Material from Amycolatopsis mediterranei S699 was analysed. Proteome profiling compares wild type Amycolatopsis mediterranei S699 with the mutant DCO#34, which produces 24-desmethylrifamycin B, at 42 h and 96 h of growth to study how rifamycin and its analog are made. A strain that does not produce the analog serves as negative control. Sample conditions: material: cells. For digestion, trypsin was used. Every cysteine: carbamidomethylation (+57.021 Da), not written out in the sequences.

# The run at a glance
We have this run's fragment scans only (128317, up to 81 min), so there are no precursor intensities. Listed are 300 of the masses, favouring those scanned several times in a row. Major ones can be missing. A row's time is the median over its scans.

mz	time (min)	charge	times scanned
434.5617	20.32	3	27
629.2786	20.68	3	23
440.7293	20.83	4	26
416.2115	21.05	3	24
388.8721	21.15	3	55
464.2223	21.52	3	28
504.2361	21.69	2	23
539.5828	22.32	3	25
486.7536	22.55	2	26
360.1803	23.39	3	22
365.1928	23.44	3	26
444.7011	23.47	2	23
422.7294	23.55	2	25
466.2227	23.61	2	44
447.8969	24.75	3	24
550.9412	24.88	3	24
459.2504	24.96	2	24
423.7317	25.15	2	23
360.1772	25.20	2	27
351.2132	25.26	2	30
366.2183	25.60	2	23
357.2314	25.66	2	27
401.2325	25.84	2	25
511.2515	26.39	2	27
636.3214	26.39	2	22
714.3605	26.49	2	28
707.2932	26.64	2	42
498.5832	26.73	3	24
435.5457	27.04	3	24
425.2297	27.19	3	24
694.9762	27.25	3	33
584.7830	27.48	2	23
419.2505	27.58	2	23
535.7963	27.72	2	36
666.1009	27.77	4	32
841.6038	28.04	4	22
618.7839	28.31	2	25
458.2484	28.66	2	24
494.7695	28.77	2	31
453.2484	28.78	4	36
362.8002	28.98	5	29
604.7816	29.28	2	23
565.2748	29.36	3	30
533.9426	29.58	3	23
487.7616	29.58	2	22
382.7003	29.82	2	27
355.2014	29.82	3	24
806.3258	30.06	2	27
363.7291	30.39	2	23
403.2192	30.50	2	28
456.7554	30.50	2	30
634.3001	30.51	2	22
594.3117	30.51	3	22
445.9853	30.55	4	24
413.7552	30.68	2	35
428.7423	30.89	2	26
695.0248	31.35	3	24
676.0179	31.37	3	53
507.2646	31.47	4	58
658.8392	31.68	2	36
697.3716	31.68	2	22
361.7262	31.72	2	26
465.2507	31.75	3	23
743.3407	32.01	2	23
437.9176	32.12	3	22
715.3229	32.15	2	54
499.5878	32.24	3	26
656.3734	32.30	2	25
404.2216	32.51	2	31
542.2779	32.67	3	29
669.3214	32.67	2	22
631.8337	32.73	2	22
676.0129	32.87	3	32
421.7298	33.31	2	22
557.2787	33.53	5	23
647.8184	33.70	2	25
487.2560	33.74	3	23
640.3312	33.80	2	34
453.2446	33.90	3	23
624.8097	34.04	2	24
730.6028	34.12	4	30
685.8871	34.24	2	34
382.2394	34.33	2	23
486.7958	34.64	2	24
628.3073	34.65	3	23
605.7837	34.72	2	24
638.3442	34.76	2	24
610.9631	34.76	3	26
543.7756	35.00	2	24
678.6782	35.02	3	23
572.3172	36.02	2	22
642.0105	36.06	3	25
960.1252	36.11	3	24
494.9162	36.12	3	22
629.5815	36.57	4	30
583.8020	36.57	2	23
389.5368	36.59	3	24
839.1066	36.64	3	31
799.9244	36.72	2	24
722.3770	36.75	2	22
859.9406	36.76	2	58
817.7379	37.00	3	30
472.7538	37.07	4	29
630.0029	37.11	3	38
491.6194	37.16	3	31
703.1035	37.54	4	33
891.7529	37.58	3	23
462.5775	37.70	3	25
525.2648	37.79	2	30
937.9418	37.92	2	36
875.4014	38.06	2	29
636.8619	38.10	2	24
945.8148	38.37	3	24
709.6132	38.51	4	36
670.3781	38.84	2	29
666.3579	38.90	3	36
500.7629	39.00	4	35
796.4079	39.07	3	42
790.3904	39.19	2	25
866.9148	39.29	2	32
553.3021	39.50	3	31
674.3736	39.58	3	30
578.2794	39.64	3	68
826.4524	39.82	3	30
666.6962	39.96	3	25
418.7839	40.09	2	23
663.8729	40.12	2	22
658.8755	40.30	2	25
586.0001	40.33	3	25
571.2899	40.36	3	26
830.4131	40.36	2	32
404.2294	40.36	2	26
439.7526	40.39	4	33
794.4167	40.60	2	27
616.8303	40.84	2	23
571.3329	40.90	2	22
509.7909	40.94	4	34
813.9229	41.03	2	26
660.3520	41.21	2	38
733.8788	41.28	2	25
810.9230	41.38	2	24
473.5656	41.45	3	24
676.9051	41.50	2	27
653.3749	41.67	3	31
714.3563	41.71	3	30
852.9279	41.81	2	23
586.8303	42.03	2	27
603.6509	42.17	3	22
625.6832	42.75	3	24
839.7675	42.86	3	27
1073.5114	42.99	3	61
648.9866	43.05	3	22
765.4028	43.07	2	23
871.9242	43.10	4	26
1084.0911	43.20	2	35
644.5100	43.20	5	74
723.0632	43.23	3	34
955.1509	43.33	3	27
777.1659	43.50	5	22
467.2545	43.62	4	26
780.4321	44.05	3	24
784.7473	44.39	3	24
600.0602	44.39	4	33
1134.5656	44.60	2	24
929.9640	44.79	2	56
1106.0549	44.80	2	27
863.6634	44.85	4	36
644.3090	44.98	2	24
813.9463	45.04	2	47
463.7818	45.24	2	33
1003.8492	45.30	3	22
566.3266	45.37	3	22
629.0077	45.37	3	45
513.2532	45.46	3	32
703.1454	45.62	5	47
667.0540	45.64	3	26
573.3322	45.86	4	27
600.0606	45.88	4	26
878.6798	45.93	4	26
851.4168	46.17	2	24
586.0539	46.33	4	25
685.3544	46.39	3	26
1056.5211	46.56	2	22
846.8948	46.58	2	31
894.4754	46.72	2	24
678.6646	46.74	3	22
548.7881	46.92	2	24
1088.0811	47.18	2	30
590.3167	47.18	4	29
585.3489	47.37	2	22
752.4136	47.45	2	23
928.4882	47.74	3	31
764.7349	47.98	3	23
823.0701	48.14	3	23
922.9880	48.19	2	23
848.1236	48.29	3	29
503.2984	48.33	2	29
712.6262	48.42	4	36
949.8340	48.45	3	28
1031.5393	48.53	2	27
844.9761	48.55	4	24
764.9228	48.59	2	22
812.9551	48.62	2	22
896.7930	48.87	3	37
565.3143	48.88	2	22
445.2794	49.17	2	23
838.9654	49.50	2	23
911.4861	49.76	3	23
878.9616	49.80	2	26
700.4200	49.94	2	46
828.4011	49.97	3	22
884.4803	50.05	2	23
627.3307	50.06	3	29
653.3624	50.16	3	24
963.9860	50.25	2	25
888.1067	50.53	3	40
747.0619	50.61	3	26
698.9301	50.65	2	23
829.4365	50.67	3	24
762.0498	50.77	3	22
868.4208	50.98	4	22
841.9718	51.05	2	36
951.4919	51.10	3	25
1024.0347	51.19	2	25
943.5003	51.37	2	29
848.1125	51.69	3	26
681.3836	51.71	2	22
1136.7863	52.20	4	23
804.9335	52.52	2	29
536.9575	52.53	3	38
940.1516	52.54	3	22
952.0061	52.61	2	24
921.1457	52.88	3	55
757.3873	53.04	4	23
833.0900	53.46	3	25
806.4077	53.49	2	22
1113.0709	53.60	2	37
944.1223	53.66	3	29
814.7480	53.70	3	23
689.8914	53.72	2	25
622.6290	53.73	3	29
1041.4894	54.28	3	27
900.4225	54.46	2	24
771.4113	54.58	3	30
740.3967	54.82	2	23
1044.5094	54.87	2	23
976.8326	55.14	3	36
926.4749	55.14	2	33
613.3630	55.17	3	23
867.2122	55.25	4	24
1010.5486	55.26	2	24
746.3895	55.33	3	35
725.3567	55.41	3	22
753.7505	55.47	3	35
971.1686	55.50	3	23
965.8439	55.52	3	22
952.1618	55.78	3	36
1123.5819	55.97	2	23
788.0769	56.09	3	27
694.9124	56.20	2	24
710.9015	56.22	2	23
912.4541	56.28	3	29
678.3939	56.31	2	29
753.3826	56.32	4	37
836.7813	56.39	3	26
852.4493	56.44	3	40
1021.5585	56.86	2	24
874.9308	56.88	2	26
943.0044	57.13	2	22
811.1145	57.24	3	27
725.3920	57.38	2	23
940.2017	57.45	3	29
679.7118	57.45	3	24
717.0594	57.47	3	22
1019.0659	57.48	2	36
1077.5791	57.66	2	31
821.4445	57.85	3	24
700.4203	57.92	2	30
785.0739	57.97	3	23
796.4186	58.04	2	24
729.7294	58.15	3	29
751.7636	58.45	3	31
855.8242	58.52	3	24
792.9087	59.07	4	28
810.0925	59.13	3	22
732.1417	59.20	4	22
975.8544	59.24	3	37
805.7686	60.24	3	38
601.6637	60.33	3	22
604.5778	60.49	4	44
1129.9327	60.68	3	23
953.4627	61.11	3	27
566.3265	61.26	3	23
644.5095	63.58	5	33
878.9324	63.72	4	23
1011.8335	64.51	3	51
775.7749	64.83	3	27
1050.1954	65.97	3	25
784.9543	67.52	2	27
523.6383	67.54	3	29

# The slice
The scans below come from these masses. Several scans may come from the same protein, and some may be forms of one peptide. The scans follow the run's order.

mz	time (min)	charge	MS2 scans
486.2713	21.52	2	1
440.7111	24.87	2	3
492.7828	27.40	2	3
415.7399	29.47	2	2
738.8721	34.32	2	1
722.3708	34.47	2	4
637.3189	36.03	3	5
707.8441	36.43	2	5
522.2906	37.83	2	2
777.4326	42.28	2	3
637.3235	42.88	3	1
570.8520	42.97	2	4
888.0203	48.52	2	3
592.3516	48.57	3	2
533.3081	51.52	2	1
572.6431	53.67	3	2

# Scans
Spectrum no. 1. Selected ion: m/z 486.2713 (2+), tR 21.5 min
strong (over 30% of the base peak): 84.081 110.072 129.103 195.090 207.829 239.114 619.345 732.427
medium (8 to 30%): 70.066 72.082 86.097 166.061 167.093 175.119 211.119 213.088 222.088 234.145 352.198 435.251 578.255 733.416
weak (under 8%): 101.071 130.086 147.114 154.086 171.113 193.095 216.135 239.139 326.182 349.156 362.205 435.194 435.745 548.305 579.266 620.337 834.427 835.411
Sequence: THLASVQSK selected as M+1 (prob. 90%)
From: Two-component system response regulator (RAM_47550, A0A9R0PAD9)
Fragment ions:
m/z 72.082: Imm-V
m/z 84.081: Imm-K-NH3
m/z 86.097: Imm-L/I
m/z 101.071: Imm-Q
m/z 110.072: Imm-H
m/z 129.103: y1-H2O
m/z 130.086: y1-NH3
m/z 147.114: y1
m/z 211.119: a2
m/z 216.135: y2-H2O
m/z 234.145: y2
m/z 239.114: b2
m/z 352.198: b3
m/z 362.205: y3
m/z 435.251: y8(2+)
m/z 548.305: y5
m/z 619.345: y6
m/z 732.427: y7

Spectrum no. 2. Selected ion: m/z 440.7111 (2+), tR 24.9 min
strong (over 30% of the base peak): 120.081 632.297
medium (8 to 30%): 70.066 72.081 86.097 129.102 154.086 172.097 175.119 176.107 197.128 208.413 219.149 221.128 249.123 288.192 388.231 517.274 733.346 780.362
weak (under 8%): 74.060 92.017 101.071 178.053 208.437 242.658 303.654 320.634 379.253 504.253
Sequence: FTDEGGVR (prob. 99%)
From: Circadian input-output histidine kinase CikA (RAM_34820, A0A9R0P368)
Fragment ions:
m/z 72.081: Imm-V
m/z 74.060: Imm-T
m/z 120.081: Imm-F
m/z 175.119: y1
m/z 221.128: a2
m/z 249.123: b2
m/z 388.231: y4
m/z 517.274: y5
m/z 632.297: y6
m/z 733.346: y7

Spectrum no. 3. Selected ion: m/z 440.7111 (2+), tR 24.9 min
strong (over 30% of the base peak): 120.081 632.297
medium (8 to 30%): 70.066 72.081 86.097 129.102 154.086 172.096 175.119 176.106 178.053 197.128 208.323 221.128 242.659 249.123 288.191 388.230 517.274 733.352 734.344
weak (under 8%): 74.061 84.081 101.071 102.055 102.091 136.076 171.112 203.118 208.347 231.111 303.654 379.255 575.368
The same precursor as scan 2 and at about the same time. Recurring here: that scan's b2, y1, y4, y5, y6 and y7.
Sequence: FTDEGGVR (prob. 99%)
From: Circadian input-output histidine kinase CikA (RAM_34820, A0A9R0P368)
Fragment ions:
m/z 72.081: Imm-V
m/z 74.061: Imm-T
m/z 102.055: Imm-E
m/z 120.081: Imm-F
m/z 175.119: y1
m/z 221.128: a2
m/z 231.111: b2-H2O
m/z 249.123: b2
m/z 388.230: y4
m/z 517.274: y5
m/z 632.297: y6
m/z 733.352: y7

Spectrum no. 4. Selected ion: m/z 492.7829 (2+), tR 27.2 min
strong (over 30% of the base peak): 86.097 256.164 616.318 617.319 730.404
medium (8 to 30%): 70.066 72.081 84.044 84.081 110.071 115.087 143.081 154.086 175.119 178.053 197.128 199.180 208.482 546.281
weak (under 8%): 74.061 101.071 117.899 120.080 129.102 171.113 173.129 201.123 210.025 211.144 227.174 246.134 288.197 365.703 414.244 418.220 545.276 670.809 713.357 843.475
Sequence: AALLAQQNR (prob. 99%)
From: Circadian input-output histidine kinase CikA (RAM_34820, A0A9R0P368)
Fragment ions:
m/z 84.044: Imm-Q-NH3
m/z 86.097: Imm-L/I
m/z 101.071: Imm-Q
m/z 115.087: a2
m/z 143.081: b2
m/z 175.119: y1
m/z 256.164: b3
m/z 545.276: y4
m/z 616.318: y5

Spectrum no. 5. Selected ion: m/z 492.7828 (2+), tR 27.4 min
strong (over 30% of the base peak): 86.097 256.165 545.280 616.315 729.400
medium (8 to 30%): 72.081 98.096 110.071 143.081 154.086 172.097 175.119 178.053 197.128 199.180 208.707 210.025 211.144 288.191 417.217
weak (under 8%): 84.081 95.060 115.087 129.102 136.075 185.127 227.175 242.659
Same precursor as scan 4 and at about the same time. The peaks in common include that scan's b2, b3, y1, y4 and y5.
Sequence: AALLAQQNR (prob. 99%)
From: Circadian input-output histidine kinase CikA (RAM_34820, A0A9R0P368)
Fragment ions:
m/z 86.097: Imm-L/I
m/z 115.087: a2
m/z 143.081: b2
m/z 175.119: y1
m/z 185.127: internal AL
m/z 199.180: internal LL-CO
m/z 227.175: internal LL
m/z 256.165: b3
m/z 417.217: y3
m/z 545.280: y4
m/z 616.315: y5
m/z 729.400: y6

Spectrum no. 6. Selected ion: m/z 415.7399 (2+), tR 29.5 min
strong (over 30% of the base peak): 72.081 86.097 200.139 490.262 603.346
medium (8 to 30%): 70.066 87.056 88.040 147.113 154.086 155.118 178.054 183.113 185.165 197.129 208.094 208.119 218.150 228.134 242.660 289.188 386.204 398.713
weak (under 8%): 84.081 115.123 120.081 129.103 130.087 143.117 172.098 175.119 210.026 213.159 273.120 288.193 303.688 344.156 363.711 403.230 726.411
Sequence: NLLSNAAK (prob. 99%)
From: Circadian input-output histidine kinase CikA (RAM_34820, A0A9R0P368)
Fragment ions:
m/z 84.081: Imm-K-NH3
m/z 86.097: Imm-L/I
m/z 87.056: a1
m/z 129.103: y1-H2O
m/z 130.087: y1-NH3
m/z 147.113: y1
m/z 200.139: a2
m/z 218.150: y2
m/z 228.134: b2
m/z 273.120: internal SNA
m/z 289.188: y3
m/z 344.156: internal SNAA
m/z 386.204: y4-NH3
m/z 403.230: y4
m/z 490.262: y5
m/z 603.346: y6

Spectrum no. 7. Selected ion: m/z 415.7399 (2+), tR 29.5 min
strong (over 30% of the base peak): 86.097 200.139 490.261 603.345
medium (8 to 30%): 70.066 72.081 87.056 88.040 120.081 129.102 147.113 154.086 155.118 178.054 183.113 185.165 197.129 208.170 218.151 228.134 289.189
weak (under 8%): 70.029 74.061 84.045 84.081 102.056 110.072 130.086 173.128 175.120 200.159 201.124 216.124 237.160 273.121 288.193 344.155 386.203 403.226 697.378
The same precursor as scan 6 and at about the same time. Shared peaks include scan 6's b2, y1, y2, y3, y4, y5 and y6.
Sequence: NLLSNAAK (prob. 99%)
From: Circadian input-output histidine kinase CikA (RAM_34820, A0A9R0P368)
Fragment ions:
m/z 84.081: Imm-K-NH3
m/z 86.097: Imm-L/I
m/z 87.056: a1
m/z 129.102: y1-H2O
m/z 130.086: y1-NH3
m/z 147.113: y1
m/z 200.139: a2
m/z 201.124: y2-NH3
m/z 218.151: y2
m/z 228.134: b2
m/z 273.121: internal SNA
m/z 289.189: y3
m/z 344.155: internal SNAA
m/z 386.203: y4-NH3
m/z 403.226: y4
m/z 490.261: y5
m/z 603.345: y6

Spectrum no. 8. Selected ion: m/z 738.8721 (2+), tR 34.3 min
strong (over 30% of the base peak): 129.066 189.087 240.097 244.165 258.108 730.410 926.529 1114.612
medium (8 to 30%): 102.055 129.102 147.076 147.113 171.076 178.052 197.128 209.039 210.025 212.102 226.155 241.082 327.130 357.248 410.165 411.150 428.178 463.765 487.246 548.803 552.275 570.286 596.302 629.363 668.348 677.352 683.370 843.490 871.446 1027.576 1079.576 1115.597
Sequence: no peptide assigned

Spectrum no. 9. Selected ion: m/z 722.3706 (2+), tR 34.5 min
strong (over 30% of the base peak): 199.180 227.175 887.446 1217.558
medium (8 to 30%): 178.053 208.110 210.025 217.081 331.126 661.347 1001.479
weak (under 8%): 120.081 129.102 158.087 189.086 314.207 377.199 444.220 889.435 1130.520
Sequence: LLSENPEGNLTEK (prob. 99%)
From: Circadian input-output histidine kinase CikA (RAM_34820, A0A9R0P368)
Fragment ions:
m/z 129.102: y1-H2O
m/z 189.086: internal SE-CO
m/z 199.180: a2
m/z 217.081: internal SE
m/z 227.175: b2
m/z 314.207: b3
m/z 377.199: y3
m/z 444.220: y8(2+)
m/z 661.347: y6
m/z 887.446: y8
m/z 1001.479: y9
m/z 1130.520: y10
m/z 1217.558: y11

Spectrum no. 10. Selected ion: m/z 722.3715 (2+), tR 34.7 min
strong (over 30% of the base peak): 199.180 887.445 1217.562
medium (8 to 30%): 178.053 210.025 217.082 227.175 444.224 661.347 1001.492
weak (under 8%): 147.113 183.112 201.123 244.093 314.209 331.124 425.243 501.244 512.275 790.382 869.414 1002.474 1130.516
Same precursor as scan 9 and at about the same time. Shared peaks include that scan's b2, b3, y6, y8, y8(2+), y9, y10 and y11.
Sequence: LLSENPEGNLTEK (prob. 99%)
From: Circadian input-output histidine kinase CikA (RAM_34820, A0A9R0P368)
Fragment ions:
m/z 147.113: y1
m/z 183.112: internal LS-H2O
m/z 199.180: a2
m/z 201.123: internal LS
m/z 217.082: internal SE
m/z 227.175: b2
m/z 244.093: internal EN
m/z 314.209: b3
m/z 331.124: internal SEN
m/z 425.243: b4-H2O
m/z 444.224: y8(2+)
m/z 501.244: y9(2+)
m/z 661.347: y6
m/z 790.382: y7
m/z 887.445: y8
m/z 1001.492: y9
m/z 1130.516: y10
m/z 1217.562: y11

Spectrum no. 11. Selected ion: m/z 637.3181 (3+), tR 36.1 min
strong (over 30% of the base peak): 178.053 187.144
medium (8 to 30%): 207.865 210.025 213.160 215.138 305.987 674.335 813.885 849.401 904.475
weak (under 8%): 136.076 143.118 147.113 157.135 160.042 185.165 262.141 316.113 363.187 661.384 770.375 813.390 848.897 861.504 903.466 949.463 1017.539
Sequence: TLASGADDYITKPVDTDK (prob. 90%)
From: Circadian input-output histidine kinase CikA (RAM_34820, A0A9R0P368)
Fragment ions:
m/z 136.076: Imm-Y
m/z 147.113: y1
m/z 187.144: a2
m/z 215.138: b2
m/z 262.141: y2
m/z 363.187: y3
m/z 674.335: y6
m/z 903.466: y8

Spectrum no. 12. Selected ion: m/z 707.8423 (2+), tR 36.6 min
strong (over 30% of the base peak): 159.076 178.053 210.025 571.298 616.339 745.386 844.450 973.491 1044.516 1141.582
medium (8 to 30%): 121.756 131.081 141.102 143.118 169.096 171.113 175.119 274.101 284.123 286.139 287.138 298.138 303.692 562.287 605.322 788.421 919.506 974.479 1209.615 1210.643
Sequence: SADPAEVEQEALR (prob. 99%)
From: Circadian input-output histidine kinase CikA (RAM_34820, A0A9R0P368)
Fragment ions:
m/z 131.081: a2
m/z 141.102: internal PA-CO
m/z 159.076: b2
m/z 169.096: internal PA
m/z 175.119: y1
m/z 274.101: b3
m/z 284.123: internal ADP
m/z 298.138: internal PAE
m/z 562.287: y10-H2O(2+)
m/z 571.298: y10(2+)
m/z 616.339: y5
m/z 745.386: y6
m/z 844.450: y7
m/z 973.491: y8
m/z 1044.516: y9
m/z 1141.582: y10

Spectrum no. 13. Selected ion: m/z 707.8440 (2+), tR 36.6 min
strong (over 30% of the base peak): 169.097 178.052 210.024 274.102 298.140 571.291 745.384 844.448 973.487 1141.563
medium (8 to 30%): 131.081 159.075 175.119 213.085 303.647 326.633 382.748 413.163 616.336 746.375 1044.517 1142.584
The same precursor as scan 12 and at about the same time. Shared peaks include scan 12's y1, y5, y6, y7, y8, y9, y10 and y10(2+).
Sequence: SADPAEVEQEALR (prob. 99%)
From: Circadian input-output histidine kinase CikA (RAM_34820, A0A9R0P368)
Fragment ions:
m/z 131.081: a2
m/z 159.075: b2
m/z 169.097: internal PA
m/z 175.119: y1
m/z 213.085: internal DP
m/z 274.102: b3
m/z 298.140: internal PAE
m/z 413.163: internal DPAE
m/z 571.291: y10(2+)
m/z 616.336: y5
m/z 745.384: y6
m/z 844.448: y7
m/z 973.487: y8
m/z 1044.517: y9
m/z 1141.563: y10

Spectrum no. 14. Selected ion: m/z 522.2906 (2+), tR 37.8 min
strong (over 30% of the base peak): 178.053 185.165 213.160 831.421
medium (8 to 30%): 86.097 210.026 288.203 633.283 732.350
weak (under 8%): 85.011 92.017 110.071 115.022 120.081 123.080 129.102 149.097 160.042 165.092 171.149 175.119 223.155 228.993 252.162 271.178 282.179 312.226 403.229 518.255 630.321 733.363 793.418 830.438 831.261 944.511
Sequence: VLVVDDDLR (prob. 99%)
From: Circadian input-output histidine kinase CikA (RAM_34820, A0A9R0P368)
Fragment ions:
m/z 86.097: Imm-L/I
m/z 175.119: y1
m/z 185.165: a2
m/z 213.160: b2
m/z 271.178: y2-NH3
m/z 288.203: y2
m/z 312.226: b3
m/z 403.229: y3
m/z 518.255: y4
m/z 633.283: y5
m/z 732.350: y6
m/z 831.421: y7
m/z 944.511: y8

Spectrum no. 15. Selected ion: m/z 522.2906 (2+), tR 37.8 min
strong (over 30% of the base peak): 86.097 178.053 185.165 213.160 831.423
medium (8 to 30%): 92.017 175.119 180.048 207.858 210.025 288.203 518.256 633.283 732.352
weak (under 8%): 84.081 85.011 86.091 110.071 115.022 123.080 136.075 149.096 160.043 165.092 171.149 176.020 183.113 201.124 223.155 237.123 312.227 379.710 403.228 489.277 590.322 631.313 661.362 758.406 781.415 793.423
Same precursor as scan 14 and at about the same time. Shared peaks include scan 14's b3, y1, y2, y3, y4, y5, y6 and y7.
Sequence: VLVVDDDLR (prob. 99%)
From: Circadian input-output histidine kinase CikA (RAM_34820, A0A9R0P368)
Fragment ions:
m/z 86.097: Imm-L/I
m/z 175.119: y1
m/z 185.165: a2
m/z 213.160: b2
m/z 288.203: y2
m/z 312.227: b3
m/z 403.228: y3
m/z 518.256: y4
m/z 633.283: y5
m/z 732.352: y6
m/z 831.423: y7

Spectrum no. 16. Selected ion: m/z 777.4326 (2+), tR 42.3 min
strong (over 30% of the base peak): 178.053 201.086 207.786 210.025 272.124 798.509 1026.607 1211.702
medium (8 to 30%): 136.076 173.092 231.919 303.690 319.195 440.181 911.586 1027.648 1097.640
Sequence: AEAANADLPVIAVTAK (prob. 99%)
From: Circadian input-output histidine kinase CikA (RAM_34820, A0A9R0P368)
Fragment ions:
m/z 173.092: a2
m/z 201.086: b2
m/z 272.124: b3
m/z 319.195: y3
m/z 440.181: b5-NH3
m/z 798.509: y8
m/z 911.586: y9
m/z 1026.607: y10
m/z 1097.640: y11
m/z 1211.702: y12

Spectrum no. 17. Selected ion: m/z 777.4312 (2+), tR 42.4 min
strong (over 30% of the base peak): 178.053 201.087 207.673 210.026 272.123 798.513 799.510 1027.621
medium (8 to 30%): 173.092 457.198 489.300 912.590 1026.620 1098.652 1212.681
The same precursor as scan 16 and at about the same time. Shared peaks include that scan's b2, b3, y8 and y10.
Sequence: AEAANADLPVIAVTAK (prob. 90%)
From: Circadian input-output histidine kinase CikA (RAM_34820, A0A9R0P368)
Fragment ions:
m/z 173.092: a2
m/z 201.087: b2
m/z 272.123: b3
m/z 457.198: b5
m/z 489.300: y5
m/z 798.513: y8
m/z 1026.620: y10

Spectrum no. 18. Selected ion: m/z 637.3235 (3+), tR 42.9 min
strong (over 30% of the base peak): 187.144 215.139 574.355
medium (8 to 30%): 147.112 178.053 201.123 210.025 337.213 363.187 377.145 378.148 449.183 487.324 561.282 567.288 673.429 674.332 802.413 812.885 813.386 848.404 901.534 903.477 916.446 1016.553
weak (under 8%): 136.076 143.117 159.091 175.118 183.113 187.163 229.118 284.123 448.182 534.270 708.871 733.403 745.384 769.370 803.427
The same precursor as scan 11, but 7 min later. The peaks in common include that scan's b2, y1, y3, y6 and y8.
Sequence: TLASGADDYITKPVDTDK (prob. 90%)
From: Circadian input-output histidine kinase CikA (RAM_34820, A0A9R0P368)
Fragment ions:
m/z 136.076: Imm-Y
m/z 147.112: y1
m/z 187.144: a2
m/z 215.139: b2
m/z 363.187: y3
m/z 674.332: y6
m/z 769.370: y14(2+)
m/z 812.885: y15(2+)
m/z 813.386: y15(2+) M+1
m/z 848.404: y16(2+)
m/z 903.477: y8
m/z 1016.553: y9

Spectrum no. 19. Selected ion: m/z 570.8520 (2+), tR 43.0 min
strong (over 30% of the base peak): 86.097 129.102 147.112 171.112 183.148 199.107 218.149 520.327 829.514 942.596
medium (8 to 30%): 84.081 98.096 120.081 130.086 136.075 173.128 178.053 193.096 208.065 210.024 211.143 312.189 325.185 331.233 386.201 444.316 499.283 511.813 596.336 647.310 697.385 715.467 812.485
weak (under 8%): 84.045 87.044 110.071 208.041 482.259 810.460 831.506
Sequence: TPLNSALILAK (prob. 99%)
From: Circadian input-output histidine kinase CikA (RAM_34820, A0A9R0P368)
Fragment ions:
m/z 84.081: Imm-K-NH3
m/z 86.097: Imm-L/I
m/z 129.102: y1-H2O
m/z 130.086: y1-NH3
m/z 147.112: y1
m/z 171.112: a2
m/z 183.148: internal PL-CO
m/z 199.107: b2
m/z 211.143: internal PL
m/z 218.149: y2
m/z 312.189: b3
m/z 325.185: internal PLN
m/z 331.233: y3
m/z 386.201: internal LNSA
m/z 444.316: y4
m/z 511.813: y10-NH3(2+)
m/z 520.327: y10(2+)
m/z 596.336: internal PLNSAL
m/z 697.385: b7
m/z 715.467: y7
m/z 812.485: y8-NH3
m/z 829.514: y8
m/z 942.596: y9

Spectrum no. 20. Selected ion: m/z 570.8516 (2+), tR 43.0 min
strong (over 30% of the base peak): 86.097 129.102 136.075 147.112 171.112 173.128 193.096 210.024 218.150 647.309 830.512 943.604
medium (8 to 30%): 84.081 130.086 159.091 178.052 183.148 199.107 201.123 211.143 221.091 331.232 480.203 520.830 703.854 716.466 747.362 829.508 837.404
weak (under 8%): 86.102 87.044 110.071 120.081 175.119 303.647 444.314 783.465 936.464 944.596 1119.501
Same precursor as scan 19 and at about the same time. Shared peaks include that scan's b2, y1, y2, y3, y4 and y8.
Sequence: TPLNSALILAK (prob. 99%)
From: Circadian input-output histidine kinase CikA (RAM_34820, A0A9R0P368)
Fragment ions:
m/z 84.081: Imm-K-NH3
m/z 86.097: Imm-L/I
m/z 129.102: y1-H2O
m/z 130.086: y1-NH3
m/z 147.112: y1
m/z 171.112: a2
m/z 199.107: b2
m/z 201.123: y2-NH3
m/z 218.150: y2
m/z 331.232: y3
m/z 444.314: y4
m/z 829.508: y8

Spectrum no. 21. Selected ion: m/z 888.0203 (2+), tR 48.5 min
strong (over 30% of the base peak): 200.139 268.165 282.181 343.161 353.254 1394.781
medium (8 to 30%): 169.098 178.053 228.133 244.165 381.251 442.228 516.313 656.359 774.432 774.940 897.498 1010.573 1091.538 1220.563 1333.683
Sequence: LPAVPSTVLVAAPDVTPK (prob. 90%)
From: Circadian input-output histidine kinase CikA (RAM_34820, A0A9R0P368)
Fragment ions:
m/z 169.098: internal PA
m/z 244.165: y2
m/z 268.165: internal PAV
m/z 282.181: b3
m/z 353.254: a4
m/z 381.251: b4
m/z 656.359: y6
m/z 774.432: y16-NH3(2+)
m/z 774.940: y16-NH3(2+) M+1
m/z 897.498: y9
m/z 1010.573: y10
m/z 1394.781: y14

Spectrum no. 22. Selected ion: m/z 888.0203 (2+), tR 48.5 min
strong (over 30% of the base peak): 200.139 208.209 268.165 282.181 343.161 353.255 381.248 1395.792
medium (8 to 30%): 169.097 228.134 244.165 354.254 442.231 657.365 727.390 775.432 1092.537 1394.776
The same precursor as scan 21 and at about the same time. The peaks in common include scan 21's b3, b4, y2 and y14.
Sequence: LPAVPSTVLVAAPDVTPK (prob. 60%)
From: Circadian input-output histidine kinase CikA (RAM_34820, A0A9R0P368), if the peptide is right
Fragment ions:
m/z 244.165: y2
m/z 268.165: internal PAV
m/z 282.181: b3
m/z 353.255: a4
m/z 381.248: b4
m/z 727.390: y7
m/z 1394.776: y14

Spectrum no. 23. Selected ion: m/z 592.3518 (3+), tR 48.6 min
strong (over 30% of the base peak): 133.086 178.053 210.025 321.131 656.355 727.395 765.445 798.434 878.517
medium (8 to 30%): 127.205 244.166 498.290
Sequence: LPAVPSTVLVAAPDVTPK (prob. 90%)
From: Circadian input-output histidine kinase CikA (RAM_34820, A0A9R0P368)
Fragment ions:
m/z 244.166: y2
m/z 498.290: internal PSTVL
m/z 656.355: y6
m/z 727.395: y7
m/z 765.445: b8
m/z 798.434: y8
m/z 878.517: b9

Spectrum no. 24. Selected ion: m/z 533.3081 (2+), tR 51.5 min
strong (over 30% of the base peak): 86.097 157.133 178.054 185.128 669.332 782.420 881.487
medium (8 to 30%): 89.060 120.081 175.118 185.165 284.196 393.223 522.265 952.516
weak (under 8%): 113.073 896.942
Sequence: LAVIFEAFR (prob. 99%)
From: Circadian input-output histidine kinase CikA (RAM_34820, A0A9R0P368)
Fragment ions:
m/z 86.097: Imm-L/I
m/z 120.081: Imm-F
m/z 157.133: a2
m/z 175.118: y1
m/z 185.128: b2
m/z 284.196: b3
m/z 393.223: y3
m/z 522.265: y4
m/z 669.332: y5
m/z 782.420: y6
m/z 881.487: y7
m/z 952.516: y8

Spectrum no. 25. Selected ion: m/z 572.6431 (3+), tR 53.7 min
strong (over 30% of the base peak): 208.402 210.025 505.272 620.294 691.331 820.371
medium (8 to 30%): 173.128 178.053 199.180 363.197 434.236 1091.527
Sequence: LLDVIAASLEADAASTR (prob. 90%)
From: Circadian input-output histidine kinase CikA (RAM_34820, A0A9R0P368)
Fragment ions:
m/z 199.180: a2
m/z 363.197: y3
m/z 434.236: y4
m/z 505.272: y5
m/z 620.294: y6
m/z 691.331: y7
m/z 820.371: y8
m/z 1091.527: y11

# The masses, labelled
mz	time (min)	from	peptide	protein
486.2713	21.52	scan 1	THLASVQSK selected as M+1	Two-component system response regulator (A0A9R0PAD9)
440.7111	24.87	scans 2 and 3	FTDEGGVR	Circadian input-output histidine kinase CikA (A0A9R0P368)
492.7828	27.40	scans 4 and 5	AALLAQQNR	Circadian input-output histidine kinase CikA (A0A9R0P368)
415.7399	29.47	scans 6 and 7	NLLSNAAK	Circadian input-output histidine kinase CikA (A0A9R0P368)
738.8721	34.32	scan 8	not assigned	-
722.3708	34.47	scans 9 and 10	LLSENPEGNLTEK	Circadian input-output histidine kinase CikA (A0A9R0P368)
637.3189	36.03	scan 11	TLASGADDYITKPVDTDK	Circadian input-output histidine kinase CikA (A0A9R0P368)
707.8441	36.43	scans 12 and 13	SADPAEVEQEALR	Circadian input-output histidine kinase CikA (A0A9R0P368)
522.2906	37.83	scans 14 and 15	VLVVDDDLR	Circadian input-output histidine kinase CikA (A0A9R0P368)
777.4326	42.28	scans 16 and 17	AEAANADLPVIAVTAK	Circadian input-output histidine kinase CikA (A0A9R0P368)
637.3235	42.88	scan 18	TLASGADDYITKPVDTDK	Circadian input-output histidine kinase CikA (A0A9R0P368)
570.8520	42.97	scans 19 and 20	TPLNSALILAK	Circadian input-output histidine kinase CikA (A0A9R0P368)
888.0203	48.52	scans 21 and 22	LPAVPSTVLVAAPDVTPK	Circadian input-output histidine kinase CikA (A0A9R0P368)
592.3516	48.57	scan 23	LPAVPSTVLVAAPDVTPK	Circadian input-output histidine kinase CikA (A0A9R0P368)
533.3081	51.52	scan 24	LAVIFEAFR	Circadian input-output histidine kinase CikA (A0A9R0P368)
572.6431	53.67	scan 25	LLDVIAASLEADAASTR	Circadian input-output histidine kinase CikA (A0A9R0P368)

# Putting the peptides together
- Scans 2, 3, 4, 5, 6, 7, 9, 10, 11, 12, 13, 14, 15, 16, 17, 18, 19, 20, 21, 23, 24 and 25: 12 peptides of Circadian input-output histidine kinase CikA (RAM_34820, A0A9R0P368). These scans cover residues 1099-1107, 1150-1173, 1262-1277, 1282-1294, 1316-1324, 1391-1408, 1415-1423, 1481-1496 and 1505-1539 of its 1546 residues. Scan 22 may belong here too.